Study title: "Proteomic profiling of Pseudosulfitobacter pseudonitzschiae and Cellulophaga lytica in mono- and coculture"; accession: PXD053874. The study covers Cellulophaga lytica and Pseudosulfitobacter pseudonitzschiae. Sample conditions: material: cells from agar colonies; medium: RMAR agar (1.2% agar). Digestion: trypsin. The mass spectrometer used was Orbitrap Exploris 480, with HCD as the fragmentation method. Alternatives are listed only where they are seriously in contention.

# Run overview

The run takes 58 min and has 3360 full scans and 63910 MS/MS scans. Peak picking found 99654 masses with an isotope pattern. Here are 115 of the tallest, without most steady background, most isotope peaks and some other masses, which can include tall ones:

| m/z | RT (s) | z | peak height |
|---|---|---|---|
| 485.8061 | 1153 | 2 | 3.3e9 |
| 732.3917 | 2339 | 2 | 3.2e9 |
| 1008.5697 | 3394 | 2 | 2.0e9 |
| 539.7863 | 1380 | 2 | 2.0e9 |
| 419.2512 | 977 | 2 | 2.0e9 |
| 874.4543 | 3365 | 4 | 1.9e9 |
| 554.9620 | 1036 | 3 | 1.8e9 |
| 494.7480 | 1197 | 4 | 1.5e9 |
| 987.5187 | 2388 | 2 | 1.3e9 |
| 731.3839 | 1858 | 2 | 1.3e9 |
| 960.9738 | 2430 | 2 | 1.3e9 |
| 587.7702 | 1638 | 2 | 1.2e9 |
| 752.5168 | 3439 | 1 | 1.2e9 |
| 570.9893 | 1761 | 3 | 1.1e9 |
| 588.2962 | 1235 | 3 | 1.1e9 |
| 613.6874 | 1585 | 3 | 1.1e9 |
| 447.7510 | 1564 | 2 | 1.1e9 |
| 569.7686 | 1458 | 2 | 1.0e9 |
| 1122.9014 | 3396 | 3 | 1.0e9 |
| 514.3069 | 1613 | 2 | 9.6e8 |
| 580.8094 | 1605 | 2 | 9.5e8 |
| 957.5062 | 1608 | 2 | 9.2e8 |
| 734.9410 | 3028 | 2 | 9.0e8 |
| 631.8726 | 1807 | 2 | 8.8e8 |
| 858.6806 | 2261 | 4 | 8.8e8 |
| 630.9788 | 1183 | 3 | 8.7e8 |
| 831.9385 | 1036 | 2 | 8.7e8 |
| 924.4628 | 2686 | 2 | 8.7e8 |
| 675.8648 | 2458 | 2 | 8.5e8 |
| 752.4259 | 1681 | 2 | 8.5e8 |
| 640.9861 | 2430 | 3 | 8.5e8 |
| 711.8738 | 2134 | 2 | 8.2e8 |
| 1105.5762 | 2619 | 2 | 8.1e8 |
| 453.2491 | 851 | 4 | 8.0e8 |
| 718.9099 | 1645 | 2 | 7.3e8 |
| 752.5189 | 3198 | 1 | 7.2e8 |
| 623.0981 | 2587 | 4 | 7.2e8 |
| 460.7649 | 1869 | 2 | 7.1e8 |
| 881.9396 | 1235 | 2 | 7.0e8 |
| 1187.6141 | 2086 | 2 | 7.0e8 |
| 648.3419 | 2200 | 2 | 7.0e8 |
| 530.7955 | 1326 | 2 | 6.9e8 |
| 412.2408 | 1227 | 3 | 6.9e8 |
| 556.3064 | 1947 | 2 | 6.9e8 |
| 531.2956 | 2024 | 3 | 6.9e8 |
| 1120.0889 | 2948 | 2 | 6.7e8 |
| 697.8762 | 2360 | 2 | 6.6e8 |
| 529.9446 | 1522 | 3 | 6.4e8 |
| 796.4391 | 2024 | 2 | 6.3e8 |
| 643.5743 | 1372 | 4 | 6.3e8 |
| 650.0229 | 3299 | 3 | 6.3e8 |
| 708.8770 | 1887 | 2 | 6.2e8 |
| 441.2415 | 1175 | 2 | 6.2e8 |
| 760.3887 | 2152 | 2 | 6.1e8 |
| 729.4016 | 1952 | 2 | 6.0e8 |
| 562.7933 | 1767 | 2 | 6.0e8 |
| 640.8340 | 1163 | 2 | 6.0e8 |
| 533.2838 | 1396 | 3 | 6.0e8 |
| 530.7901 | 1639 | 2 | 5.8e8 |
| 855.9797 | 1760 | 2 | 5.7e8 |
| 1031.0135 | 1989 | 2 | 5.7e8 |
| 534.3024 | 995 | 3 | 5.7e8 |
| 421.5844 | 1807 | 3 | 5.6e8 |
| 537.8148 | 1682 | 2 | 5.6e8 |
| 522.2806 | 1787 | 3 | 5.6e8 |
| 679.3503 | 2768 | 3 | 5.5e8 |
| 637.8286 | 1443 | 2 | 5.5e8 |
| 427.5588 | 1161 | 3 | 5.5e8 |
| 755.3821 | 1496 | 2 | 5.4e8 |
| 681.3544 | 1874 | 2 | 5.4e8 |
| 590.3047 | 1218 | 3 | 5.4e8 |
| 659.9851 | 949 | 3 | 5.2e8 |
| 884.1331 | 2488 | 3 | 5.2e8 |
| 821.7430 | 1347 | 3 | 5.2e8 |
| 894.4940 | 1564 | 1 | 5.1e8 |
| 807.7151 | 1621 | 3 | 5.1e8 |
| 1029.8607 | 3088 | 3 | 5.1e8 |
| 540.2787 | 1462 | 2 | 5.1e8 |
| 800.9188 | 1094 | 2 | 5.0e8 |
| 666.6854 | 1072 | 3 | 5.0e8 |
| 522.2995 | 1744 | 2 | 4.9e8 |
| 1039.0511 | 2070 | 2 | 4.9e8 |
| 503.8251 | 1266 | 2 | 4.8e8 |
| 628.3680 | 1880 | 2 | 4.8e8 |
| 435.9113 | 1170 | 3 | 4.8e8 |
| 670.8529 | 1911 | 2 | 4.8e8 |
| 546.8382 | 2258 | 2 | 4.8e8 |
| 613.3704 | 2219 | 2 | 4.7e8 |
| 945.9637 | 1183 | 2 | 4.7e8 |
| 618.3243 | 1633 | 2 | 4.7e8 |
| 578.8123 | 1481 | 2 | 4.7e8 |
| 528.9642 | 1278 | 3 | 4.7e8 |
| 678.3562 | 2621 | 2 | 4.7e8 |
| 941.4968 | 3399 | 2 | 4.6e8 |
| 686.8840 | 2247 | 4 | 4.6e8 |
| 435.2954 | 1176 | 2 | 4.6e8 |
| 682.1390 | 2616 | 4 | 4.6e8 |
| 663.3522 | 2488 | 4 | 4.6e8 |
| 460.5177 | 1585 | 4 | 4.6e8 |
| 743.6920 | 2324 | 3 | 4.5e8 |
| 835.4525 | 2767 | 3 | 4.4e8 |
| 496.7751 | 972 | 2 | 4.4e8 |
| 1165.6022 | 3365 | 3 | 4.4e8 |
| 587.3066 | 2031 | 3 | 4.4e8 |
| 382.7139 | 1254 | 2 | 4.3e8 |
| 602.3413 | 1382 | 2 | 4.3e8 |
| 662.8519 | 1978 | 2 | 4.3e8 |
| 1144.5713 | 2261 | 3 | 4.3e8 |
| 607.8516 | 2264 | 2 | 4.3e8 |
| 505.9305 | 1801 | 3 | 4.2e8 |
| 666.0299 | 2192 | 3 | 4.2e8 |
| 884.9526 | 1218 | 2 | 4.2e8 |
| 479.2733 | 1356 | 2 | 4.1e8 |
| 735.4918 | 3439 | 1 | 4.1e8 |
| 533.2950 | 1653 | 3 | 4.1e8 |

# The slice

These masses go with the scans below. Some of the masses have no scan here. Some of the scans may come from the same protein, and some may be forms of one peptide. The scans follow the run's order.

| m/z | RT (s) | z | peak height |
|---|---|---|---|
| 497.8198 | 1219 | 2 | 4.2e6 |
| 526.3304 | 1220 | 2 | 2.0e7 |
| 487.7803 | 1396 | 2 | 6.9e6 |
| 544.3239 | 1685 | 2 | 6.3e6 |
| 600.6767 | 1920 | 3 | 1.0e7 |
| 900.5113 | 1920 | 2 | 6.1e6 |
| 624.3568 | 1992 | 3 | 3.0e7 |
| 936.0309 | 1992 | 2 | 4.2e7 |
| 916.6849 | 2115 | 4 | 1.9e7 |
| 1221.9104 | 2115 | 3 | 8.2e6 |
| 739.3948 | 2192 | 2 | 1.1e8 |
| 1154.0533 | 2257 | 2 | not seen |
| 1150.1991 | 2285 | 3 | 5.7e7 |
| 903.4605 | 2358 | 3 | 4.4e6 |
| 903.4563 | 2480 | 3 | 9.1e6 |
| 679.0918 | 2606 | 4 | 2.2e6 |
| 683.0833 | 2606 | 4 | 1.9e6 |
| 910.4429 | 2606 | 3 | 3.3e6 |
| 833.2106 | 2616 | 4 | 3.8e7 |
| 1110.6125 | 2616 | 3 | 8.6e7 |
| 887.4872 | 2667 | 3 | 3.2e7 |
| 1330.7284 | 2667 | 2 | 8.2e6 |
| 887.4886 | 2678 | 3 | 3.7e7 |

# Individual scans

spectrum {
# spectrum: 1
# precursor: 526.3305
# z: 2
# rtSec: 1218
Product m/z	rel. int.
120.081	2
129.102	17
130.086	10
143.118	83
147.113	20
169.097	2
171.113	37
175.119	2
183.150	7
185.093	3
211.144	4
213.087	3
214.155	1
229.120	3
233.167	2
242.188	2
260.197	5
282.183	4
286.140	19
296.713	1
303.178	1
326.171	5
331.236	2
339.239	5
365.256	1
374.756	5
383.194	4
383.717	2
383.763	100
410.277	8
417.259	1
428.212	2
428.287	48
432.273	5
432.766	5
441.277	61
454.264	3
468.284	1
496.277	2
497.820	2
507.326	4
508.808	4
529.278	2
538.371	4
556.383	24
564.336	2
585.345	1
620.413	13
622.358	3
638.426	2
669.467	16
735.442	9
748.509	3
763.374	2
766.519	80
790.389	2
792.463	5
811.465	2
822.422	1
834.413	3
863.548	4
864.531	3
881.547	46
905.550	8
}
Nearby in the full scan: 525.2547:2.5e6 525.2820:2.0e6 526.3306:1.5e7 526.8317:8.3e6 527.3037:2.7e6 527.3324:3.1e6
Top hit: GIDPIKPALK
How sure: very strong, 99%
Other contenders: none found
From: Endothelin-converting enzyme 1 (Celly_1578, F0RA58)
Fragment assignments:
mz,ion
129.102,y1-H2O
130.086,y1-NH3
143.118,a2
147.113,y1
169.097,int. PA
171.113,b2
183.150,int. PI-CO
185.093,int. DP-CO
211.144,int. PI
213.087,int. DP
229.120,int. ID
242.188,y2-H2O
260.197,y2
282.183,int. PAL
286.140,b3
326.171,int. IDP
331.236,y3
339.239,int. PIK
383.194,b4
383.763,y7^2+
410.277,y4-H2O
428.287,y4
432.273,y8-H2O^2+
432.766,y8-NH3^2+
441.277,y8^2+
454.264,int. DPIK
468.284,a5
496.277,b5
497.820,y9^2+
507.326,int. PIKPA
556.383,y5
620.413,int. PIKPAL
669.467,y6
766.519,y7
792.463,b8
881.547,y8
905.550,b9

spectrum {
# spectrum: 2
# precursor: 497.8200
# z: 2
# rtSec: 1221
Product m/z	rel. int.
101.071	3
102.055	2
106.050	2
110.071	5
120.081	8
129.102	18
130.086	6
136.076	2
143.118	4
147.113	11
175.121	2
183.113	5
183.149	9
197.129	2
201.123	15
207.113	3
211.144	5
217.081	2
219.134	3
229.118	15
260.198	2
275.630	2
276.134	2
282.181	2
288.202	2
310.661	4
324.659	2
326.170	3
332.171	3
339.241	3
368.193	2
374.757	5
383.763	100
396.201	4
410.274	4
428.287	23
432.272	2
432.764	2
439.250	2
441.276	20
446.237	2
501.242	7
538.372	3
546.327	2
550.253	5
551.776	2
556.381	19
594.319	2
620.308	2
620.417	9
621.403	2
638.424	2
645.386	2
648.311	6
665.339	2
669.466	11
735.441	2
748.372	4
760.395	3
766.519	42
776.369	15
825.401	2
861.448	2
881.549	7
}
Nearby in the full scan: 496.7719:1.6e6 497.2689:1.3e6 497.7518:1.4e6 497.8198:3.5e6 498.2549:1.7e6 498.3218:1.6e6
Compared with scan 1, the neutral mass is about 57.02 Da lighter. The two peak together, so the shorter may have broken off the longer in the ion source. Recurring here: scan 1's y2, y4, y5, y6, y7, y7^2+, y8 and y8^2+. Moved by the same mass: scan 1's b3 to 229.118 (b2 here), b4 to 326.170 (b3 here), b8 to 735.441 (b7 here).
Top hit: IDPIKPALK
How sure: very strong, 99%
Other contenders: none found
From: Endothelin-converting enzyme 1 (Celly_1578, F0RA58)
Fragment assignments:
mz,ion
129.102,y1-H2O
130.086,y1-NH3
147.113,y1
183.149,int. PI-CO
201.123,a2
211.144,int. PI
229.118,b2
260.198,y2
282.181,int. PAL
326.170,b3
339.241,int. PIK
383.763,y7^2+
410.274,y4-H2O
428.287,y4
432.272,y8-H2O^2+
432.764,y8-NH3^2+
441.276,y8^2+
556.381,y5
620.417,int. PIKPAL
669.466,y6
735.441,b7
766.519,y7
881.549,y8

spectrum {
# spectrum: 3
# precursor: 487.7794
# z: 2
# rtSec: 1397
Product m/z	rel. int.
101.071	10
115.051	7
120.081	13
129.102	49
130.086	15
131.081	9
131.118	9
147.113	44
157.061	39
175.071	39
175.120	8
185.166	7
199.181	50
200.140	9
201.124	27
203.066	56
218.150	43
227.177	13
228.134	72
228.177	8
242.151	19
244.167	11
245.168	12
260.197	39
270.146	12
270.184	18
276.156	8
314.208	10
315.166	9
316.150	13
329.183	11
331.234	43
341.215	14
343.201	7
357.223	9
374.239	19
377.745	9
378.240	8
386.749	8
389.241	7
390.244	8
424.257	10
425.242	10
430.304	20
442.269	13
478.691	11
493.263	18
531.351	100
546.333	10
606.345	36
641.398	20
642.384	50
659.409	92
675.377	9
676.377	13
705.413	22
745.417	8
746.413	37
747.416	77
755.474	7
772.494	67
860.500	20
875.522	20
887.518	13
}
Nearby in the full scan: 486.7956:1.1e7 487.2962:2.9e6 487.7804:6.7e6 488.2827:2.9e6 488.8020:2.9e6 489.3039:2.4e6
Top hit: SDLQTVLAK
How sure: very strong, 99%
Other contenders: none found
From: Endothelin-converting enzyme 1 (Celly_1578, F0RA58)
Fragment assignments:
mz,ion
101.071,Imm-Q
129.102,y1-H2O
130.086,y1-NH3
147.113,y1
175.071,a2
200.140,y2-H2O
201.124,y2-NH3
203.066,b2
218.150,y2
242.151,int. LQ
314.208,y3-NH3
316.150,b3
329.183,int. QTV
331.234,y3
377.745,y7-H2O^2+
378.240,y7-NH3^2+
386.749,y7^2+
430.304,y4
442.269,int. LQTV
531.351,y5
641.398,y6-H2O
642.384,y6-NH3
659.409,y6
772.494,y7
887.518,y8

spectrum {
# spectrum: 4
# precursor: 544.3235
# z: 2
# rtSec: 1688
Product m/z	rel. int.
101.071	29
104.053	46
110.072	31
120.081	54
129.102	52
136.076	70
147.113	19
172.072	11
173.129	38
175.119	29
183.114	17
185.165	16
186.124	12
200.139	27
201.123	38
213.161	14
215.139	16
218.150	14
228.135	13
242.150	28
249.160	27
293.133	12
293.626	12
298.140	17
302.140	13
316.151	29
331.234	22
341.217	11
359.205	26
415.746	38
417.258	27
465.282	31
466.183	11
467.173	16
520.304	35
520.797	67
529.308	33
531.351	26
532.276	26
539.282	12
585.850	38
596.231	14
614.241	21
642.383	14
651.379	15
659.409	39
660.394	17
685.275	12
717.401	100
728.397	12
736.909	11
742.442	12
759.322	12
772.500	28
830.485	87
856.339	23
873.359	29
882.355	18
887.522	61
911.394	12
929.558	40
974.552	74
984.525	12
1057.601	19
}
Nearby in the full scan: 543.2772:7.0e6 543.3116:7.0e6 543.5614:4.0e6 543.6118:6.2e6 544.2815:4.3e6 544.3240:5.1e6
Against scan 3, this peptide measures about 113.09 Da heavier. The peaks in common include that scan's y1, y2, y3, y5, y6, y7 and y8. Moved by the same mass: that scan's b2 to 316.151 (b3 here).
Top hit: LSDLQTVLAK
How sure: very strong, 99%
Other contenders: none found
From: Endothelin-converting enzyme 1 (Celly_1578, F0RA58)
Fragment assignments:
mz,ion
101.071,Imm-Q
129.102,y1-H2O
147.113,y1
173.129,a2
183.114,b2-H2O
200.139,y2-H2O
201.123,b2
218.150,y2
298.140,b3-H2O
316.151,b3
331.234,y3
531.351,y5
539.282,b5-H2O
642.383,y6-NH3
659.409,y6
772.500,y7
887.522,y8
974.552,y9

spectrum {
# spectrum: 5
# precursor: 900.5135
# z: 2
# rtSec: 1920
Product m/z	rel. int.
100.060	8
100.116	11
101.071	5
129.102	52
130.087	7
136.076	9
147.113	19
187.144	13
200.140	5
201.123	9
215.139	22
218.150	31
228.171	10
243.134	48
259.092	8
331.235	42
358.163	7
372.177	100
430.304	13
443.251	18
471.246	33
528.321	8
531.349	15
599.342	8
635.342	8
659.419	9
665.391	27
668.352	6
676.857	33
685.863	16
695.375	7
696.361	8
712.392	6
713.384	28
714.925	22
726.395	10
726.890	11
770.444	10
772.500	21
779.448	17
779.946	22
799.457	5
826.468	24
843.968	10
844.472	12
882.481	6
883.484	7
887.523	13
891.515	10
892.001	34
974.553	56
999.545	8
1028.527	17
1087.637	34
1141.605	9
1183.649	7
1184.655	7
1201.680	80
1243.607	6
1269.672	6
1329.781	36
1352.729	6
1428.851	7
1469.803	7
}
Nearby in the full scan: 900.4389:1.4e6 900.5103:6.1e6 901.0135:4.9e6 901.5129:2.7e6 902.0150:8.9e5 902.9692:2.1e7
Compared with scan 4, the neutral mass is about 712.38 Da heavier. The peaks in common include that scan's y1, y2, y3, y5, y7, y8 and y9. Shifted by that mass: that scan's b3 to 1028.527 (b9 here).
Top hit: IEEVKNLSDLQTVLAK
How sure: very strong, 99%
Other contenders: none found
From: Endothelin-converting enzyme 1 (Celly_1578, F0RA58)
Fragment assignments:
mz,ion
101.071,Imm-Q
129.102,y1-H2O
130.087,y1-NH3
147.113,y1
200.140,y2-H2O
201.123,y2-NH3
215.139,a2
218.150,y2
228.171,int. VK
243.134,b2
259.092,int. EE
331.235,y3
358.163,int. EEV
372.177,b3
430.304,y4
443.251,a4
471.246,b4
531.349,y5
599.342,b5
635.342,b11^2+
665.391,y12^2+
676.857,b12-H2O^2+
685.863,b12^2+
695.375,b6-H2O
696.361,b6-NH3
713.384,b6
714.925,y13^2+
726.395,b13-H2O^2+
726.890,b13-NH3^2+
770.444,y14-H2O^2+
772.500,y7
779.448,y14^2+
779.946,y14^2+ isotope
826.468,b7
843.968,y15^2+
844.472,y15^2+ isotope
887.523,y8
892.001,precursor-NH3^2+
974.553,y9
1028.527,b9
1087.637,y10
1141.605,b10
1184.655,y11-NH3
1201.680,y11
1269.672,b11
1329.781,y12
1428.851,y13

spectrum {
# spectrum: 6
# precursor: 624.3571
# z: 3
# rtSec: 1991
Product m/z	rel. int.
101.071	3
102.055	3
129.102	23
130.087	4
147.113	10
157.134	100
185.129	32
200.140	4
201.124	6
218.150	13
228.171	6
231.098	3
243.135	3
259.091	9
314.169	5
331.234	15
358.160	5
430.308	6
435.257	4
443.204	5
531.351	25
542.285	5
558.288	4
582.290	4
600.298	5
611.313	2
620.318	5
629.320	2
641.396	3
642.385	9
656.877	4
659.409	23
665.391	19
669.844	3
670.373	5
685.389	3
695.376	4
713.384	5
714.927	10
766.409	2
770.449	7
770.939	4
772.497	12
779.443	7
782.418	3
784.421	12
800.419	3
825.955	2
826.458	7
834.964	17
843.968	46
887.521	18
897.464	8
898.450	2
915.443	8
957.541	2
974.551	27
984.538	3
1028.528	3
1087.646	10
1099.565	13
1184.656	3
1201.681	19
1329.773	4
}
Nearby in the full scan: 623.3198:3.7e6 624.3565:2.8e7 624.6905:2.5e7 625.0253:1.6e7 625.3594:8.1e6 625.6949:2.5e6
Relative to scan 5, this peptide measures about 71.04 Da heavier. Shared peaks include that scan's y9, y10, y11, y12, y12^2+, y13^2+, y14^2+ and y15^2+. Shifted by that mass: that scan's b2 to 314.169 (b3 here), b4 to 542.285 (b5 here), b5 to 670.373 (b6 here), b6 to 784.421 (b7 here), b9 to 1099.565 (b10 here).
Top hit: AIEEVKNLSDLQTVLAK
How sure: very strong, 99%
Other contenders: none found
From: Endothelin-converting enzyme 1 (Celly_1578, F0RA58)
Fragment assignments:
mz,ion
101.071,Imm-Q
102.055,Imm-E
129.102,y1-H2O
130.087,y1-NH3
147.113,y1
157.134,a2
185.129,b2
200.140,y2-H2O
201.124,y2-NH3
218.150,y2
228.171,int. VK
231.098,int. EE-CO
243.135,int. IE
259.091,int. EE
314.169,b3
331.234,y3
358.160,int. EEV
430.308,y4
435.257,y8-H2O^2+
531.351,y5
542.285,b5
641.396,y6-H2O
642.385,y6-NH3
656.877,y12-NH3^2+
659.409,y6
665.391,y12^2+
670.373,b6
714.927,y13^2+
766.409,b7-H2O
770.449,y14-H2O^2+
770.939,y14-NH3^2+
772.497,y7
779.443,y14^2+
784.421,b7
834.964,y15-H2O^2+
843.968,y15^2+
887.521,y8
974.551,y9
984.538,b9
1087.646,y10
1099.565,b10
1184.656,y11-NH3
1201.681,y11
1329.773,y12

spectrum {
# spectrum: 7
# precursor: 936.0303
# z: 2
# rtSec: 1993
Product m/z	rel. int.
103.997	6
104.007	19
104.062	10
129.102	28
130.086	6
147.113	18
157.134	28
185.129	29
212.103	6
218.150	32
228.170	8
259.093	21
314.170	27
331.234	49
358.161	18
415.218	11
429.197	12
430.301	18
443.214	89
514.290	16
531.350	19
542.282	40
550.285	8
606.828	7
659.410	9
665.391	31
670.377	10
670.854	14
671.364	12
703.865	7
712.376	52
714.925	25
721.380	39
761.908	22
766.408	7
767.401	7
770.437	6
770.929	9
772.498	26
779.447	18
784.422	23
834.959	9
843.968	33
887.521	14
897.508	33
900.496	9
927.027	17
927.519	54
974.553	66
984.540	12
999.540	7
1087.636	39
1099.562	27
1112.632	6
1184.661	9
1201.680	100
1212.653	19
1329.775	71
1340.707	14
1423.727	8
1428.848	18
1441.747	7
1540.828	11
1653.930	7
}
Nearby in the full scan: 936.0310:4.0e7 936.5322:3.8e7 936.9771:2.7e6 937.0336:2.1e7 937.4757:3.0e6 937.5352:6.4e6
Same neutral mass as scan 6, at another charge and at about the same time. Shared peaks include that scan's y9, y10, y11, y12, y12^2+, y13^2+, y14^2+ and y15^2+.
Top hit: AIEEVKNLSDLQTVLAK
How sure: very strong, 99%
Other contenders: none found
From: Endothelin-converting enzyme 1 (Celly_1578, F0RA58)
Fragment assignments:
mz,ion
129.102,y1-H2O
130.086,y1-NH3
147.113,y1
157.134,a2
185.129,b2
218.150,y2
228.170,int. VK
259.093,int. EE
314.170,b3
331.234,y3
358.161,int. EEV
415.218,a4
430.301,y4
443.214,b4
514.290,a5
531.350,y5
542.282,b5
550.285,b10^2+
606.828,b11^2+
659.410,y6
665.391,y12^2+
670.377,b6
670.854,b12^2+
712.376,b13-H2O^2+
714.925,y13^2+
721.380,b13^2+
761.908,b14-H2O^2+
766.408,b7-H2O
767.401,b7-NH3
770.437,y14-H2O^2+
772.498,y7
779.447,y14^2+
784.422,b7
834.959,y15-H2O^2+
843.968,y15^2+
887.521,y8
897.508,b8
927.027,precursor-H2O^2+
927.519,precursor-NH3^2+
974.553,y9
984.540,b9
1087.636,y10
1099.562,b10
1184.661,y11-NH3
1201.680,y11
1212.653,b11
1329.775,y12
1340.707,b12
1428.848,y13
1441.747,b13
1540.828,b14

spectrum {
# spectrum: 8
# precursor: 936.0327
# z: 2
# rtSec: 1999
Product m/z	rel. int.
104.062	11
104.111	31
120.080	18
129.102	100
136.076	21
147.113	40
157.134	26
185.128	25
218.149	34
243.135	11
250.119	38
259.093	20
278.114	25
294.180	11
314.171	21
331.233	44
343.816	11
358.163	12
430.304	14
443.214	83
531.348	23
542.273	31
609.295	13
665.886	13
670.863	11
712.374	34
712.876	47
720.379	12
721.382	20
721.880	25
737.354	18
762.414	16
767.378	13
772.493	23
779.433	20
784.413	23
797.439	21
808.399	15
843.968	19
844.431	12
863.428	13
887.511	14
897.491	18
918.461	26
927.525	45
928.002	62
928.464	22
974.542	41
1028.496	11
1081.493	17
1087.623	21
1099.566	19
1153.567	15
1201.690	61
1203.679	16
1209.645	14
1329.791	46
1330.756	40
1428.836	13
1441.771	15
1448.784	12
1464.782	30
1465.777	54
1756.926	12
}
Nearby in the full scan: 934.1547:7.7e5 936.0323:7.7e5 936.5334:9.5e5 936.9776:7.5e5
The same neutral mass as scan 6, in a different charge state and at about the same time. Shared peaks include scan 6's y7, y8, y9, y10, y11, y12, y14^2+ and y15^2+.
Top hit: AIEEVKNLSDLQTVLAK
How sure: very strong, 99%
Other contenders: none found
From: Endothelin-converting enzyme 1 (Celly_1578, F0RA58)
Fragment assignments:
mz,ion
129.102,y1-H2O
147.113,y1
157.134,a2
185.128,b2
218.149,y2
243.135,int. IE
259.093,int. EE
314.171,b3
331.233,y3
358.163,int. EEV
430.304,y4
443.214,b4
531.348,y5
542.273,b5
670.863,b12^2+
712.374,b13-H2O^2+
712.876,b13-NH3^2+
721.382,b13^2+
721.880,b13^2+ isotope
762.414,b14-NH3^2+
772.493,y7
779.433,y14^2+
784.413,b7
843.968,y15^2+
887.511,y8
897.491,b8
927.525,precursor-NH3^2+
974.542,y9
1087.623,y10
1099.566,b10
1201.690,y11
1329.791,y12
1428.836,y13
1441.771,b13

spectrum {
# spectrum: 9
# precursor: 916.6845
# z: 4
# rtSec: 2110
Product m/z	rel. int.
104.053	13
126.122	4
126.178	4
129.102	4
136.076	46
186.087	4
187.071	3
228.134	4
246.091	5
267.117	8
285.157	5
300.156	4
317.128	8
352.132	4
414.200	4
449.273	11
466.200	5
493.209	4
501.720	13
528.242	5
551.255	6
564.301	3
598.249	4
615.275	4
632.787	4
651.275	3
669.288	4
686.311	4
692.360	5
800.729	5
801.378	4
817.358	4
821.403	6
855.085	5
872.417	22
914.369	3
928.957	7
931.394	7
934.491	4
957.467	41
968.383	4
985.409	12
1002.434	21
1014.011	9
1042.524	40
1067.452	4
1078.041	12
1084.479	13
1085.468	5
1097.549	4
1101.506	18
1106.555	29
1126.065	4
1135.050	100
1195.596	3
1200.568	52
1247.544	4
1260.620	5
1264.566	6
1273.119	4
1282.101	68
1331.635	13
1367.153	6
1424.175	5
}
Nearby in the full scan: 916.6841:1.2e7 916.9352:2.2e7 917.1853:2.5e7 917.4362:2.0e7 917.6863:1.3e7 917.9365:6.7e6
Top hit: ADLNNSAMNAVYMGGAGLGLPDRDYYLEQDSKSK
How sure: very strong, 99%
Other contenders: none found
From: Endothelin-converting enzyme 1 (Celly_1578, F0RA58)
Fragment assignments:
mz,ion
104.053,Imm-M
129.102,y1-H2O
136.076,Imm-Y
186.087,int. NA
187.071,b2
228.134,int. LN
246.091,int. MN
285.157,int. NAV
300.156,b3
317.128,int. AMN
352.132,int. YMG
414.200,b4
449.273,y4
528.242,b5
564.301,y5
598.249,b6-NH3
615.275,b6
669.288,b7-NH3
686.311,b7
692.360,y6
800.729,y22^3+
817.358,b8
821.403,y7
855.085,y23^3+
872.417,y14^2+
914.369,b9-NH3
928.957,y15^2+
931.394,b9
934.491,y8
957.467,y16^2+
985.409,b10-NH3
1002.434,b10
1014.011,y17^2+
1042.524,y18^2+
1078.041,y19^2+
1084.479,b11-NH3
1097.549,y9
1101.506,b11
1106.555,y20^2+
1126.065,y21-H2O^2+
1135.050,y21^2+
1200.568,y22^2+
1247.544,b12-NH3
1260.620,y10
1264.566,b12
1273.119,y23-H2O^2+
1282.101,y23^2+
1331.635,y24^2+
1367.153,y25^2+
1424.175,y26^2+

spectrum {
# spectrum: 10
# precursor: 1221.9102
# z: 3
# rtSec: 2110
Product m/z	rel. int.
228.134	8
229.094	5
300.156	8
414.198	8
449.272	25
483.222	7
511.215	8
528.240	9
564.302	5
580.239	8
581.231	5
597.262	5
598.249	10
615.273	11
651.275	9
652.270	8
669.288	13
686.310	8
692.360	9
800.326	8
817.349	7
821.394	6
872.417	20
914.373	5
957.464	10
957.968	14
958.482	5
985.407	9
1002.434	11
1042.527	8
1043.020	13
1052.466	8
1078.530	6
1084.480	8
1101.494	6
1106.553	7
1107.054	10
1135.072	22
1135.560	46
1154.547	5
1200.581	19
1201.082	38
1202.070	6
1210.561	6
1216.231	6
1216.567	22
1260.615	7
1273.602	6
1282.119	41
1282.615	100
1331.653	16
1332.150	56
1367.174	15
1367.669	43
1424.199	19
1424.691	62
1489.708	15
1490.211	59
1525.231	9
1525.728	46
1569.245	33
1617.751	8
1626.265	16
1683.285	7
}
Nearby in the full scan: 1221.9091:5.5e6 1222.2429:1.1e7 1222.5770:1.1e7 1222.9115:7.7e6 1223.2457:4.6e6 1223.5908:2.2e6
Same neutral mass as scan 9, at another charge and at about the same time. Shared peaks include scan 9's y18^2+, y20^2+, y21^2+, y22^2+, y23^2+, y24^2+, y25^2+ and y26^2+.
Top hit: ADLNNSAMNAVYMGGAGLGLPDRDYYLEQDSKSK
How sure: very strong, 99%
Other contenders: none found
From: Endothelin-converting enzyme 1 (Celly_1578, F0RA58)
Fragment assignments:
mz,ion
228.134,int. GLG
300.156,b3
414.198,b4
449.272,y4
511.215,b5-NH3
528.240,b5
564.302,y5
597.262,b6-H2O
598.249,b6-NH3
615.273,b6
669.288,b7-NH3
686.310,b7
692.360,y6
800.326,b8-NH3
817.349,b8
821.394,y7
872.417,y14^2+
914.373,b9-NH3
957.464,y16^2+
957.968,y16^2+ isotope
985.407,b10-NH3
1002.434,b10
1042.527,y18^2+
1043.020,y18^2+ isotope
1084.480,b11-NH3
1101.494,b11
1106.553,y20^2+
1107.054,y20^2+ isotope
1135.072,y21^2+
1200.581,y22^2+
1201.082,y22^2+ isotope
1216.231,precursor-NH3^3+
1216.567,precursor-NH3^3+ isotope
1260.615,y10
1273.602,y23-NH3^2+
1282.119,y23^2+
1282.615,y23^2+ isotope
1331.653,y24^2+
1367.174,y25^2+
1367.669,y25^2+ isotope
1424.199,y26^2+
1424.691,y26^2+ isotope
1489.708,y27^2+
1525.231,y28^2+

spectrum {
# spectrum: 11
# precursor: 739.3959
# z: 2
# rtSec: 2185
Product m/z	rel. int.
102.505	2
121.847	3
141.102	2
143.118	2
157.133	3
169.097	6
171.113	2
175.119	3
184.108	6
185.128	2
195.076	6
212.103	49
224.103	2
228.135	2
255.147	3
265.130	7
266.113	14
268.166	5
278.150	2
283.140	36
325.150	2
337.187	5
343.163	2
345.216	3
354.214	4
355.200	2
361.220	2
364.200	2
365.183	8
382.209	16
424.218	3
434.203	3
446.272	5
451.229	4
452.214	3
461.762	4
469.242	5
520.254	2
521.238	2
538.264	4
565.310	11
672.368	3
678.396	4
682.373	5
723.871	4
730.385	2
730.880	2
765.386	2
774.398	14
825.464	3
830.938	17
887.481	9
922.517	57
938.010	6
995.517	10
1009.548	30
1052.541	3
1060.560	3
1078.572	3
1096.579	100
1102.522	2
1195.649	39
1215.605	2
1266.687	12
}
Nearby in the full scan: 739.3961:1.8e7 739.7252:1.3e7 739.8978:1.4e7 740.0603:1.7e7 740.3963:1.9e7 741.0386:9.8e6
Top hit: NPAVSSPFIGFSVR
How sure: very strong, 99%
Other contenders: none found
From: Endothelin-converting enzyme 1 (Celly_1578, F0RA58)
Fragment assignments:
mz,ion
141.102,int. PA-CO
143.118,int. AV-CO
169.097,int. PA
171.113,int. AV
175.119,y1
184.108,a2
195.076,b2-NH3
212.103,b2
255.147,a3
265.130,b3-H2O
266.113,b3-NH3
268.166,int. PAV
283.140,b3
354.214,a4
355.200,int. PAVS
361.220,y3
364.200,b4-H2O
365.183,b4-NH3
382.209,b4
451.229,b5-H2O
452.214,b5-NH3
461.762,y8^2+
469.242,b5
538.264,b6-H2O
565.310,y5
678.396,y6
682.373,y13^2+
730.385,precursor-H2O^2+
730.880,precursor-NH3^2+
825.464,y7
922.517,y8
1009.548,y9
1078.572,y10-H2O
1096.579,y10
1195.649,y11
1266.687,y12

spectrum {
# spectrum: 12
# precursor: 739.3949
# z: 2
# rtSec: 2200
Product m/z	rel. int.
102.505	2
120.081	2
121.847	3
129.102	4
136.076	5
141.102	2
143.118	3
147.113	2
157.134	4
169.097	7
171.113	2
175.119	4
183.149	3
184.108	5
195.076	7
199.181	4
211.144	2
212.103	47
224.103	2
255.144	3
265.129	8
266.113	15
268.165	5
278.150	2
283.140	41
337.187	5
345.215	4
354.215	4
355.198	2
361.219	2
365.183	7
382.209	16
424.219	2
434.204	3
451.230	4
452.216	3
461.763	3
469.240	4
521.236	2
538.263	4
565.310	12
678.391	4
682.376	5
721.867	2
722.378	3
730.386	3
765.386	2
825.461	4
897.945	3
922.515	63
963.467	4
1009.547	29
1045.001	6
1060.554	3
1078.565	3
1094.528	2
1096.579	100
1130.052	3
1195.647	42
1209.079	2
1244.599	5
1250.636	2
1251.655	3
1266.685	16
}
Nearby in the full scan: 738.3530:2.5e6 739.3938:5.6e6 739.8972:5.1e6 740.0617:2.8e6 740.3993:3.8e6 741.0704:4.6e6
The same precursor as scan 11 and at about the same time. Recurring here: that scan's y7, y8, y8^2+, y9, y10, y11, y12 and y13^2+.
Top hit: NPAVSSPFIGFSVR
How sure: very strong, 99%
Other contenders: none found
From: Endothelin-converting enzyme 1 (Celly_1578, F0RA58)
Fragment assignments:
mz,ion
120.081,Imm-F
141.102,int. PA-CO
143.118,int. AV-CO
169.097,int. PA
171.113,int. AV
175.119,y1
184.108,a2
195.076,b2-NH3
212.103,b2
255.144,a3
265.129,b3-H2O
266.113,b3-NH3
268.165,int. PAV
283.140,b3
354.215,a4
355.198,int. PAVS
361.219,y3
365.183,b4-NH3
382.209,b4
451.230,b5-H2O
452.216,b5-NH3
461.763,y8^2+
469.240,b5
538.263,b6-H2O
565.310,y5
678.391,y6
682.376,y13^2+
730.386,precursor-H2O^2+
825.461,y7
922.515,y8
1009.547,y9
1078.565,y10-H2O
1096.579,y10
1195.647,y11
1266.685,y12

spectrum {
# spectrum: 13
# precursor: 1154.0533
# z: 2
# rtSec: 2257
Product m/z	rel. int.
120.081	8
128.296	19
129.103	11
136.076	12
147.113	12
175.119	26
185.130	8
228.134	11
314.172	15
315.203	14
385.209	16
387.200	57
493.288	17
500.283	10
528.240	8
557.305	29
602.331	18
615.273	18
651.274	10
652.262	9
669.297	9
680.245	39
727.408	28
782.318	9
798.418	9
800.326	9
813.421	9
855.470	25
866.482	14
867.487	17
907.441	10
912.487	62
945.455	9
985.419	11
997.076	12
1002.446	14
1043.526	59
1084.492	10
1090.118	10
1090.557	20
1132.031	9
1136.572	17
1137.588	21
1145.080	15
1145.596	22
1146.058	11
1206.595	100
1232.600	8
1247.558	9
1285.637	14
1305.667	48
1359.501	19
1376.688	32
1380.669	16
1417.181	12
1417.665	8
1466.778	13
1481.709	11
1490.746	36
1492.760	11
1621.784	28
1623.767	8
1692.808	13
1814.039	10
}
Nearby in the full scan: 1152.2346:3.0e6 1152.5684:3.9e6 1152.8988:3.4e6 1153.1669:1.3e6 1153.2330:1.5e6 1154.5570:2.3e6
Relative to scan 10, the neutral mass is about 1356.62 Da lighter. The peaks in common include that scan's b5, b6 and b10.
Top hit: ADLNNSAMNAVYMGGAGLGLPDR
How sure: very strong, 99%
Other contenders: none found
From: Endothelin-converting enzyme 1 (Celly_1578, F0RA58)
Fragment assignments:
mz,ion
136.076,Imm-Y
175.119,y1
228.134,int. LN
387.200,y3
500.283,y4
528.240,b5
557.305,y5
615.273,b6
669.297,b7-NH3
727.408,y7
800.326,b8-NH3
855.470,y9
912.487,y10
985.419,b10-NH3
1002.446,b10
1043.526,y11
1084.492,b11-NH3
1206.595,y12
1247.558,b12-NH3
1305.667,y13
1376.688,y14
1490.746,y15
1621.784,y16
1692.808,y17

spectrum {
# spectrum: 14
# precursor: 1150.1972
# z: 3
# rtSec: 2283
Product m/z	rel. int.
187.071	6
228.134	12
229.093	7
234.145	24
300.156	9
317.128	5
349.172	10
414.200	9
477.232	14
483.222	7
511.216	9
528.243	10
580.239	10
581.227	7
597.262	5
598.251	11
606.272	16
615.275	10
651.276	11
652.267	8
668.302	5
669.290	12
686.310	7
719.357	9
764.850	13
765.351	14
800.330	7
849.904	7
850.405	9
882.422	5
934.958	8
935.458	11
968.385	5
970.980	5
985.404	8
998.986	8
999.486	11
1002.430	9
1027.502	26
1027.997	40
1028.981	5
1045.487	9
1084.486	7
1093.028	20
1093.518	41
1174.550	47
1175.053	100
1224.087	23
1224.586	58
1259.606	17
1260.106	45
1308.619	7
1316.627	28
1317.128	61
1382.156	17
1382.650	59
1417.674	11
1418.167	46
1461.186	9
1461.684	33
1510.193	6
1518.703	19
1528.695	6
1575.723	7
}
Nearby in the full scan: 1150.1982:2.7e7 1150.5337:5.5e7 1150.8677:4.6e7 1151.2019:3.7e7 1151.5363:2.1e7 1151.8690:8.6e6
Against scan 10, the neutral mass is about 215.14 Da lighter. The peaks in common include scan 10's b3, b4, b5, b6, b7 and b10. Shifted by that mass, divided by the ion's charge: scan 10's y5 to 349.172 (y3 here), y6 to 477.232 (y4 here), y10 to 1045.487 (y8 here), y14^2+ to 764.850 (y12^2+ here), y16^2+ to 849.904 (y14^2+ here).
Top hit: ADLNNSAMNAVYMGGAGLGLPDRDYYLEQDSK
How sure: very strong, 99%
Other contenders: none found
From: Endothelin-converting enzyme 1 (Celly_1578, F0RA58)
Fragment assignments:
mz,ion
187.071,b2
228.134,int. LN
229.093,int. NN
234.145,y2
300.156,b3
317.128,int. AMN
349.172,y3
414.200,b4
477.232,y4
511.216,b5-NH3
528.243,b5
597.262,b6-H2O
598.251,b6-NH3
606.272,y5
615.275,b6
668.302,b7-H2O
669.290,b7-NH3
686.310,b7
719.357,y6
764.850,y12^2+
765.351,y12^2+ isotope
800.330,b8-NH3
849.904,y14^2+
850.405,y14^2+ isotope
882.422,y7
934.958,y16^2+
935.458,y16^2+ isotope
985.404,b10-NH3
998.986,y18^2+
999.486,y18^2+ isotope
1002.430,b10
1027.502,y19^2+
1027.997,y19^2+ isotope
1045.487,y8
1084.486,b11-NH3
1093.028,y20^2+
1174.550,y21^2+
1175.053,y21^2+ isotope
1224.087,y22^2+
1224.586,y22^2+ isotope
1259.606,y23^2+
1260.106,y23^2+ isotope
1316.627,y10
1382.156,y25^2+
1417.674,y26^2+
1461.186,y27^2+
1528.695,y12

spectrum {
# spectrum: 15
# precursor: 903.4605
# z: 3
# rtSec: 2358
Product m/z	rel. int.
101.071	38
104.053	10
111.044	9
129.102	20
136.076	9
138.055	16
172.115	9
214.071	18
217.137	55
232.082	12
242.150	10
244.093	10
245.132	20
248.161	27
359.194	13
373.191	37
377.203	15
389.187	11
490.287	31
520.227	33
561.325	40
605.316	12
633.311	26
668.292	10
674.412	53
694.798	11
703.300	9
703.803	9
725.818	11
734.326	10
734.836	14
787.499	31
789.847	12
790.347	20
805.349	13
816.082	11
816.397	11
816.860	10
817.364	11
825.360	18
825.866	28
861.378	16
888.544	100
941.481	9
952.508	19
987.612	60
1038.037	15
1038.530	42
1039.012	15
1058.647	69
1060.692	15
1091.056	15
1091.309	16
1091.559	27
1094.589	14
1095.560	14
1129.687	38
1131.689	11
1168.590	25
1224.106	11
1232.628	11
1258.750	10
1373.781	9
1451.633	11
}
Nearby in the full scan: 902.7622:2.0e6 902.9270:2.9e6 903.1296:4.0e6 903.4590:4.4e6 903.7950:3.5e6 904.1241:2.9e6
Top hit: MLQM[Oxidation]LGDSKEDADQAAVTILALETK selected as M+1
How sure: strong, 95%
Other contenders: none found
From: Endothelin-converting enzyme 1 (Celly_1578, F0RA58)
Fragment assignments:
mz,ion
101.071,Imm-Q
104.053,Imm-M
129.102,y1-H2O
217.137,a2
242.150,int. LQ
244.093,int. DQ
245.132,b2
248.161,y2
359.194,y3-H2O
373.191,b3
377.203,y3
389.187,int. LQM[Oxidation]
490.287,y4
520.227,b4
561.325,y5
605.316,a5
633.311,b5
668.292,b12^2+
674.412,y6
725.818,b13^2+
787.499,y7
789.847,b14^2+
790.347,b14^2+ isotope
805.349,b7
816.860,b15-NH3^2+
817.364,b15-NH3^2+ isotope
825.360,b15^2+
825.866,b15^2+ isotope
888.544,y8
987.612,y9
1038.037,y20^2+
1038.530,y20^2+ isotope
1058.647,y10
1129.687,y11

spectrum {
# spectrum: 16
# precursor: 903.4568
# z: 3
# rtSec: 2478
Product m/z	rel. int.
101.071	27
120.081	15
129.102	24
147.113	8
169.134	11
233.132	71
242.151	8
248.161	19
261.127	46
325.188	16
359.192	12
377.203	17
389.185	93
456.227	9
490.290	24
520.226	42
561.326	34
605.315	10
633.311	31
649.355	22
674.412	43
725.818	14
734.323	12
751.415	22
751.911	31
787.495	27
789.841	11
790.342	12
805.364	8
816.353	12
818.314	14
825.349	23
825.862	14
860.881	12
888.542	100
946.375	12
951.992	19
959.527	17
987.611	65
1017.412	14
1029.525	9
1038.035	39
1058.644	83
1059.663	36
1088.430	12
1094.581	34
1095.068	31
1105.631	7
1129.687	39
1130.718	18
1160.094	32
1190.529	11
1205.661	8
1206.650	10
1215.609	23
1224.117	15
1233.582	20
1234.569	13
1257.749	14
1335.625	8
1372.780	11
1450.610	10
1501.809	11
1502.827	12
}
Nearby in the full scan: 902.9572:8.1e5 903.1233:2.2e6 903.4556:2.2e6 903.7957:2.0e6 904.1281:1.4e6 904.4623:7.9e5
Top hit: M[Oxidation]LQMLGDSKEDADQAAVTILALETK selected as M+1
How sure: very strong, 99%
Other contenders: none found
From: Endothelin-converting enzyme 1 (Celly_1578, F0RA58)
Fragment assignments:
mz,ion
101.071,Imm-Q
129.102,y1-H2O
147.113,y1
233.132,a2
242.151,int. LQ
248.161,y2
261.127,b2
325.188,b3-CH4SO
359.192,y3-H2O
377.203,y3
389.185,b3
456.227,b4-CH4SO
490.290,y4
520.226,b4
561.326,y5
605.315,a5
633.311,b5
674.412,y6
725.818,b13^2+
787.495,y7
789.841,b14^2+
790.342,b14^2+ isotope
805.364,b7
816.353,b15-H2O^2+
825.349,b15^2+
860.881,b16^2+
888.542,y8
951.992,y18^2+
987.611,y9
1029.525,y20-NH3^2+
1038.035,y20^2+
1058.644,y10
1094.581,y21^2+
1129.687,y11
1160.094,y22^2+
1215.609,y23-NH3^2+
1224.117,y23^2+
1257.749,y12
1372.780,y13
1450.610,b13

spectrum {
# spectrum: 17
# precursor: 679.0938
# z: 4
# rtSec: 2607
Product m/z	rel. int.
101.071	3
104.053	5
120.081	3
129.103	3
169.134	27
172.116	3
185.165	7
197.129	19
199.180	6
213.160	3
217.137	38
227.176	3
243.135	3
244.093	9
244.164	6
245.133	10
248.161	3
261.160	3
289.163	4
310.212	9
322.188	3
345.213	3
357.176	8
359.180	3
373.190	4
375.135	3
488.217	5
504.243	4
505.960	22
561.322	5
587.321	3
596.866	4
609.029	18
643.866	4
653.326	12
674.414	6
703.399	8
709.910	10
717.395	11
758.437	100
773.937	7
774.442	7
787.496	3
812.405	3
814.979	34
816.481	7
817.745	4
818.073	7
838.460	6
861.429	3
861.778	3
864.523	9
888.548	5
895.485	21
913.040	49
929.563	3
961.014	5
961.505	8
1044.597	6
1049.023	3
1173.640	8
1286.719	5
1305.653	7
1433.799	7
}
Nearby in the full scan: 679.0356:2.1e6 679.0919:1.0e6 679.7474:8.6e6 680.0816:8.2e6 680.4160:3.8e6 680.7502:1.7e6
Top hit: MLQMLGDSKEDADQAAVTILALETK plus a sodium ion in place of a proton (+21.982 Da), site not determined
How sure: weak, 40%
Other contenders: none found
From: Endothelin-converting enzyme 1 (Celly_1578, F0RA58), if the peptide is right
Fragment assignments:
mz,ion
101.071,Imm-Q
104.053,Imm-M
129.103,y1-H2O
217.137,a2
245.133,b2
248.161,y2
373.190,b3
561.322,y5
674.414,y6
787.496,y7
861.429,y24^3+
888.548,y8
1049.023,y20^2+

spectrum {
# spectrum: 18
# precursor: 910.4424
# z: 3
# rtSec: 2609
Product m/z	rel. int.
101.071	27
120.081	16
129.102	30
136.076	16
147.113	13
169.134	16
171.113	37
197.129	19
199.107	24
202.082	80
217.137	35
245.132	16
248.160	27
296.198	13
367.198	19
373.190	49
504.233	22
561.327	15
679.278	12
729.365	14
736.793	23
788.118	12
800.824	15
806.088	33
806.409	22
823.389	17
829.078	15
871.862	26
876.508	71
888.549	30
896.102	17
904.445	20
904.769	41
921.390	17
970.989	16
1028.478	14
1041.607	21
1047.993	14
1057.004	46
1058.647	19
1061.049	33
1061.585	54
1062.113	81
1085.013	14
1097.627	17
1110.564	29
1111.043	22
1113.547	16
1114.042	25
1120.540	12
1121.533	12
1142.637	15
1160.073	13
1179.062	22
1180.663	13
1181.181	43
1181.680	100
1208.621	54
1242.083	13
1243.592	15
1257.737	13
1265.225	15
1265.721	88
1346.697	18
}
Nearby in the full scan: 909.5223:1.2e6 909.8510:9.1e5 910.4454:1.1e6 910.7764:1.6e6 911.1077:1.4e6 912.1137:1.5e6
Top hit: MLQMLGDSKEDADQAAVTILALETK with a potassium ion in place of a proton (+37.956 Da); the site is not settled
How sure: strong, 90%
Other contenders: none found
From: Endothelin-converting enzyme 1 (Celly_1578, F0RA58)
Fragment assignments:
mz,ion
101.071,Imm-Q
129.102,y1-H2O
147.113,y1
217.137,a2
245.132,b2
248.160,y2
373.190,b3
504.233,b4
561.327,y5
679.278,b12^2+
736.793,b13^2+
800.824,b14^2+
871.862,b16^2+
888.549,y8
904.445,precursor-H2O^3+
904.769,precursor-NH3^3+
921.390,b17^2+
970.989,y18^2+
1028.478,b19^2+
1041.607,y10-NH3
1047.993,y20-H2O^2+
1057.004,y20^2+
1058.647,y10
1085.013,b20^2+
1113.547,y21^2+
1114.042,y21^2+ isotope
1120.540,b21^2+
1179.062,y22^2+
1257.737,y12

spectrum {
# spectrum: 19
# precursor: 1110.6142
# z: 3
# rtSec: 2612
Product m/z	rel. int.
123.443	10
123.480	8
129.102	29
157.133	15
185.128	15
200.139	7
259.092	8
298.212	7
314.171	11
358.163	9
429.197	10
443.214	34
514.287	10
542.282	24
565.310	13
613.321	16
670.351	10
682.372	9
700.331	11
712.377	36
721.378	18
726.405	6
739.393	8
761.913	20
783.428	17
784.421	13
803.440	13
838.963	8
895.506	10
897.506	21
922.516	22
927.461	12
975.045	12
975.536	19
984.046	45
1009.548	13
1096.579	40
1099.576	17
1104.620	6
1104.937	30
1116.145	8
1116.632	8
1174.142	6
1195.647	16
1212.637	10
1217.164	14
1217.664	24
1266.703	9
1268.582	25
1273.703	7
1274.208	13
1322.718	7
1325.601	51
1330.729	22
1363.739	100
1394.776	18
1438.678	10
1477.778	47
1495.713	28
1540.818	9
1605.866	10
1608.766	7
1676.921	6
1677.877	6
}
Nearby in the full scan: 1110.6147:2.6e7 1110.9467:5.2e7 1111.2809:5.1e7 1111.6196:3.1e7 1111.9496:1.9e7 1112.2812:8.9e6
Relative to scan 8, the neutral mass is about 1458.77 Da heavier. The peaks in common include scan 8's b2, b3, b4, b5, b7, b8, b10 and b13^2+. Shifted by that mass: scan 8's y1 to 1605.866 (y15 here), y2 to 1676.921 (y16 here).
Top hit: AIEEVKNLSDLQTVLAKNPAVSSPFIGFSVR
How sure: very strong, 98%
Other contenders: none found
From: Endothelin-converting enzyme 1 (Celly_1578, F0RA58)
Fragment assignments:
mz,ion
157.133,a2
185.128,b2
200.139,int. AK
259.092,int. EE
314.171,b3
358.163,int. EEV
443.214,b4
514.287,a5
542.282,b5
565.310,y5
682.372,y13^2+
712.377,b13-H2O^2+
721.378,b13^2+
739.393,y14^2+
761.913,b14-H2O^2+
784.421,b7
803.440,y15^2+
838.963,y16^2+
895.506,y17^2+
897.506,b8
922.516,y8
975.045,b18-H2O^2+
975.536,b18-NH3^2+
984.046,b18^2+
1009.548,y9
1096.579,y10
1099.576,b10
1104.937,precursor-NH3^3+
1116.145,y21^2+
1195.647,y11
1212.637,b11
1217.164,y23^2+
1217.664,y23^2+ isotope
1273.703,y24^2+
1274.208,y24^2+ isotope
1330.729,y25^2+
1363.739,y13
1394.776,y26^2+
1477.778,y14
1540.818,b14
1605.866,y15
1676.921,y16

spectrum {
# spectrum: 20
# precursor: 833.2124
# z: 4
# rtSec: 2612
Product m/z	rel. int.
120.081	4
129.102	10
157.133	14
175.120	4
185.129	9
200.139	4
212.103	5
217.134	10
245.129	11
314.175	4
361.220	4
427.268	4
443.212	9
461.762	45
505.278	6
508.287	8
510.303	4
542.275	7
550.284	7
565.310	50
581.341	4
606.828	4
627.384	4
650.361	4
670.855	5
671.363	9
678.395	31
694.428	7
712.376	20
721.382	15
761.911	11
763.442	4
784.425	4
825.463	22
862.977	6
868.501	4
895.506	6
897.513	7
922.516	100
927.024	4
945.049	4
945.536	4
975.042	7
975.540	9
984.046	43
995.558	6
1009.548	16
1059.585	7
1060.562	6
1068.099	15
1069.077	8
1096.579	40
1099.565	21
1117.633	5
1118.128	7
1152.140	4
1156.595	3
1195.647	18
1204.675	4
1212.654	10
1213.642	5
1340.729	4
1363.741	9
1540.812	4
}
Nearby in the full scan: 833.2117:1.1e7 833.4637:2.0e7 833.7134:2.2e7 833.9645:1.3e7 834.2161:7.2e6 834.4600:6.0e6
Same neutral mass as scan 19, in a different charge state and at about the same time. The peaks in common include that scan's b18^2+, y5, y8, y9, y10, y11, y13 and y17^2+.
Top hit: AIEEVKNLSDLQTVLAKNPAVSSPFIGFSVR
How sure: very strong, 99%
Other contenders: none found
From: Endothelin-converting enzyme 1 (Celly_1578, F0RA58)
Fragment assignments:
mz,ion
120.081,Imm-F
157.133,a2
175.120,y1
185.129,b2
200.139,int. AK
212.103,int. NP
217.134,int. PF-CO
245.129,int. PF
314.175,b3
361.220,y3
427.268,int. LAKN
443.212,b4
461.762,y8^2+
505.278,y9^2+
508.287,y4
542.275,b5
550.284,b10^2+
565.310,y5
606.828,b11^2+
670.855,b12^2+
678.395,y6
712.376,b13-H2O^2+
721.382,b13^2+
761.911,b14-H2O^2+
784.425,b7
825.463,y7
862.977,b16^2+
895.506,y17^2+
897.513,b8
922.516,y8
927.024,b17^2+
945.049,y18^2+
975.042,b18-H2O^2+
975.540,b18-NH3^2+
984.046,b18^2+
995.558,y19^2+
1009.548,y9
1059.585,y20^2+
1068.099,b20^2+
1096.579,y10
1099.565,b10
1117.633,b21^2+
1118.128,b21^2+ isotope
1152.140,b22-H2O^2+
1195.647,y11
1204.675,b23^2+
1212.654,b11
1340.729,b12
1363.741,y13
1540.812,b14

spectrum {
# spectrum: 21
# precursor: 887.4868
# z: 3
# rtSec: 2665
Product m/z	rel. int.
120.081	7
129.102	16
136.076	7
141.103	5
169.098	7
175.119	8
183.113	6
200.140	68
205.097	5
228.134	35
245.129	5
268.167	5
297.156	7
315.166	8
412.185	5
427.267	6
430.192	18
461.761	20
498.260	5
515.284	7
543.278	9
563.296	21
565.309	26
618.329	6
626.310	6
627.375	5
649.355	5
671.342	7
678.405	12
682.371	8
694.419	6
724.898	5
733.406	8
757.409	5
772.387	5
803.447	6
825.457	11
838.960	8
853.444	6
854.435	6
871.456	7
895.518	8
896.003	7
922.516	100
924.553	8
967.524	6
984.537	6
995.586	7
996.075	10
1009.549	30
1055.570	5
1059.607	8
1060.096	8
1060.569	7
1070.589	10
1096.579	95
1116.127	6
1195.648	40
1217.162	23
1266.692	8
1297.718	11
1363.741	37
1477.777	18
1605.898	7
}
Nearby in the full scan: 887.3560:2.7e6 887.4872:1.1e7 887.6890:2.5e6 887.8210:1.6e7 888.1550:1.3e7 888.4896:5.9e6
Relative to scan 20, the neutral mass is about 669.38 Da lighter. Recurring here: that scan's y6, y7, y8, y8^2+, y9, y10, y11 and y13. Shifted by that mass, divided by the ion's charge: that scan's b8 to 228.134 (b2 here), b10 to 430.192 (b4 here), b11 to 543.278 (b5 here), b12 to 671.342 (b6 here), b18^2+ to 649.355 (b12^2+ here).
Top hit: NLSDLQTVLAKNPAVSSPFIGFSVR
How sure: very strong, 99%
Other contenders: none found
From: Endothelin-converting enzyme 1 (Celly_1578, F0RA58)
Fragment assignments:
mz,ion
120.081,Imm-F
141.103,int. PA-CO
169.098,int. PA
175.119,y1
200.140,a2
205.097,int. GF
228.134,b2
245.129,int. PF
268.167,int. PAV
297.156,b3-H2O
315.166,b3
412.185,b4-H2O
427.267,int. LAKN
430.192,b4
461.761,y8^2+
515.284,a5
543.278,b5
565.309,y5
649.355,b12^2+
671.342,b6
678.405,y6
682.371,y13^2+
724.898,b14-NH3^2+
733.406,b14^2+
772.387,b7
803.447,y15^2+
825.457,y7
838.960,y16^2+
853.444,b8-H2O
854.435,b8-NH3
871.456,b8
922.516,y8
967.524,b9-NH3
984.537,b9
1009.549,y9
1055.570,b10
1096.579,y10
1116.127,y21^2+
1195.648,y11
1217.162,y23^2+
1266.692,y12
1297.718,b12
1363.741,y13
1477.777,y14
1605.898,y15

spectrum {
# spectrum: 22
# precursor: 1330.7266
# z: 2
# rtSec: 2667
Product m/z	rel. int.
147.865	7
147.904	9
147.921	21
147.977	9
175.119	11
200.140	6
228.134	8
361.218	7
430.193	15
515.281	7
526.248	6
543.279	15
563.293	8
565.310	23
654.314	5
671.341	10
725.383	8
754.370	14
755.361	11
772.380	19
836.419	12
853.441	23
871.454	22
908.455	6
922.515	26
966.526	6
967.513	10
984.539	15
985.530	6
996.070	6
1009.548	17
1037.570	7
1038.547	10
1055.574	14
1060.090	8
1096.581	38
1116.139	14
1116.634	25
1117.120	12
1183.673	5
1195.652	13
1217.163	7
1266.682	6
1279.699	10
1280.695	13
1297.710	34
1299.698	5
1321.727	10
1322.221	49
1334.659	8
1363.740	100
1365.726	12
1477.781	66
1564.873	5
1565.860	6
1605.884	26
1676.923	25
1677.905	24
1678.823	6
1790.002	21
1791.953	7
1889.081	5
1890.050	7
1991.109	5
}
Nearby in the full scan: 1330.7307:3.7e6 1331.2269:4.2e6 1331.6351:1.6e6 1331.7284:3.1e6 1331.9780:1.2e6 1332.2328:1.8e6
Same neutral mass as scan 21, in a different charge state and at about the same time. Recurring here: scan 21's y10, y11, y12, y13, y14, y15, y21^2+ and y23^2+.
Top hit: NLSDLQTVLAKNPAVSSPFIGFSVR
How sure: very strong, 99%
Other contenders: none found
From: Endothelin-converting enzyme 1 (Celly_1578, F0RA58)
Fragment assignments:
mz,ion
175.119,y1
200.140,a2
228.134,b2
361.218,y3
430.193,b4
515.281,a5
526.248,b5-NH3
543.279,b5
565.310,y5
654.314,b6-NH3
671.341,b6
754.370,b7-H2O
755.361,b7-NH3
772.380,b7
853.441,b8-H2O
871.454,b8
922.515,y8
966.526,b9-H2O
967.513,b9-NH3
984.539,b9
1009.548,y9
1037.570,b10-H2O
1038.547,b10-NH3
1055.574,b10
1096.581,y10
1116.139,y21^2+
1116.634,y21^2+ isotope
1183.673,b11
1195.652,y11
1217.163,y23^2+
1266.682,y12
1279.699,b12-H2O
1280.695,b12-NH3
1297.710,b12
1321.727,precursor-H2O^2+
1322.221,precursor-NH3^2+
1363.740,y13
1477.781,y14
1564.873,b15
1605.884,y15
1676.923,y16
1790.002,y17
1889.081,y18

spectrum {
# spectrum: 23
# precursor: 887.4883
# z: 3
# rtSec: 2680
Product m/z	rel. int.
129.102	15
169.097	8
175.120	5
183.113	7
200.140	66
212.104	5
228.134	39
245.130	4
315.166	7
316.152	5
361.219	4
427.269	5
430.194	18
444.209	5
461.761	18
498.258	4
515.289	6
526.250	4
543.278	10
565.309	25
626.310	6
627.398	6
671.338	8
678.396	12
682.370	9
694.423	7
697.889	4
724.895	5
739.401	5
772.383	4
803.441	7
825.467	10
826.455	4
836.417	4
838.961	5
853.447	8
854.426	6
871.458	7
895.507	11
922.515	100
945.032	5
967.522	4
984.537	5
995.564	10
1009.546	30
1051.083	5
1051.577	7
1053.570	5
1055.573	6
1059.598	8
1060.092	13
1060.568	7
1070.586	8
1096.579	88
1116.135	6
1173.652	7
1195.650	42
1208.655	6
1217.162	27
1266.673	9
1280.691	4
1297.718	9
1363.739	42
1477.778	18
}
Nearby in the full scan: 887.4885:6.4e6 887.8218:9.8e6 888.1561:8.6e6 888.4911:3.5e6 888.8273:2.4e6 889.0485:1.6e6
The same neutral mass as scan 22, at another charge and at about the same time. Shared peaks include that scan's y9, y10, y11, y12, y13, y14, y21^2+ and y23^2+.
Top hit: NLSDLQTVLAKNPAVSSPFIGFSVR
How sure: very strong, 99%
Other contenders: none found
From: Endothelin-converting enzyme 1 (Celly_1578, F0RA58)
Fragment assignments:
mz,ion
169.097,int. PA
175.120,y1
200.140,a2
212.104,int. NP
228.134,b2
245.130,int. PF
315.166,b3
316.152,int. LSD
361.219,y3
427.269,int. LAKN
430.194,b4
444.209,int. SDLQ
461.761,y8^2+
526.250,b5-NH3
543.278,b5
565.309,y5
671.338,b6
678.396,y6
682.370,y13^2+
697.889,b13^2+
724.895,b14-NH3^2+
739.401,y14^2+
772.383,b7
803.441,y15^2+
825.467,y7
826.455,b16^2+
838.961,y16^2+
853.447,b8-H2O
854.426,b8-NH3
871.458,b8
895.507,y17^2+
922.515,y8
945.032,y18^2+
984.537,b9
995.564,y19^2+
1009.546,y9
1051.083,y20-NH3^2+
1051.577,y20-NH3^2+ isotope
1055.573,b10
1059.598,y20^2+
1060.092,y20^2+ isotope
1096.579,y10
1116.135,y21^2+
1173.652,y22^2+
1195.650,y11
1208.655,y23-NH3^2+
1217.162,y23^2+
1266.673,y12
1280.691,b12-NH3
1297.718,b12
1363.739,y13
1477.778,y14

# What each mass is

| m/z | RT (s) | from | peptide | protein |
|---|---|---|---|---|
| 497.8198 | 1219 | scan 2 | IDPIKPALK | Endothelin-converting enzyme 1 (F0RA58) |
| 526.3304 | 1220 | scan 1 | GIDPIKPALK | Endothelin-converting enzyme 1 (F0RA58) |
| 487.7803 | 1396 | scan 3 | SDLQTVLAK | Endothelin-converting enzyme 1 (F0RA58) |
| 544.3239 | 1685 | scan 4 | LSDLQTVLAK | Endothelin-converting enzyme 1 (F0RA58) |
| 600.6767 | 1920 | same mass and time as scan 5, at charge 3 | IEEVKNLSDLQTVLAK | Endothelin-converting enzyme 1 (F0RA58) |
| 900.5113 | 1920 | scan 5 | IEEVKNLSDLQTVLAK | Endothelin-converting enzyme 1 (F0RA58) |
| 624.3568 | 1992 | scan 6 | AIEEVKNLSDLQTVLAK | Endothelin-converting enzyme 1 (F0RA58) |
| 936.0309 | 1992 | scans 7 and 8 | AIEEVKNLSDLQTVLAK | Endothelin-converting enzyme 1 (F0RA58) |
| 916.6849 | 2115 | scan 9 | ADLNNSAMNAVYMGGAGLGLPDRDYYLEQDSKSK | Endothelin-converting enzyme 1 (F0RA58) |
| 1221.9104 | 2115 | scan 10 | ADLNNSAMNAVYMGGAGLGLPDRDYYLEQDSKSK | Endothelin-converting enzyme 1 (F0RA58) |
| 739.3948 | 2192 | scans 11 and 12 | NPAVSSPFIGFSVR | Endothelin-converting enzyme 1 (F0RA58) |
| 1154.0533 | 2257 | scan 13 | ADLNNSAMNAVYMGGAGLGLPDR | Endothelin-converting enzyme 1 (F0RA58) |
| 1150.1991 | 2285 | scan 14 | ADLNNSAMNAVYMGGAGLGLPDRDYYLEQDSK | Endothelin-converting enzyme 1 (F0RA58) |
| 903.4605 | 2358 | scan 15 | MLQM[Oxidation]LGDSKEDADQAAVTILALETK selected as M+1 | Endothelin-converting enzyme 1 (F0RA58) |
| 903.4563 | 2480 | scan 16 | M[Oxidation]LQMLGDSKEDADQAAVTILALETK selected as M+1 | Endothelin-converting enzyme 1 (F0RA58) |
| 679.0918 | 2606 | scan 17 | MLQMLGDSKEDADQAAVTILALETK with a sodium ion in place of a proton (+21.982 Da); the site is not settled (only a guess) | Endothelin-converting enzyme 1 (F0RA58), if the peptide is right |
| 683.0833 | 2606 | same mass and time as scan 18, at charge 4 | MLQMLGDSKEDADQAAVTILALETK with a potassium ion in place of a proton (+37.956 Da); the site is not settled | Endothelin-converting enzyme 1 (F0RA58) |
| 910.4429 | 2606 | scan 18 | MLQMLGDSKEDADQAAVTILALETK, carrying a potassium ion in place of a proton (+37.956 Da) at an undetermined site | Endothelin-converting enzyme 1 (F0RA58) |
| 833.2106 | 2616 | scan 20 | AIEEVKNLSDLQTVLAKNPAVSSPFIGFSVR | Endothelin-converting enzyme 1 (F0RA58) |
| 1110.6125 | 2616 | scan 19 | AIEEVKNLSDLQTVLAKNPAVSSPFIGFSVR | Endothelin-converting enzyme 1 (F0RA58) |
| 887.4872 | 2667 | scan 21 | NLSDLQTVLAKNPAVSSPFIGFSVR | Endothelin-converting enzyme 1 (F0RA58) |
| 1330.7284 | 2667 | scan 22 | NLSDLQTVLAKNPAVSSPFIGFSVR | Endothelin-converting enzyme 1 (F0RA58) |
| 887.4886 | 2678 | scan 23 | NLSDLQTVLAKNPAVSSPFIGFSVR | Endothelin-converting enzyme 1 (F0RA58) |

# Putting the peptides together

- Scans 1, 2, 3, 4, 5, 6, 7, 8, 9, 10, 11, 12, 13, 14, 15, 16, 18, 19, 20, 21, 22 and 23: 13 peptides of Endothelin-converting enzyme 1 (Celly_1578, F0RA58). These scans cover residues 134-208 and 221-245 of its 694 residues. Scan 17 may belong here too.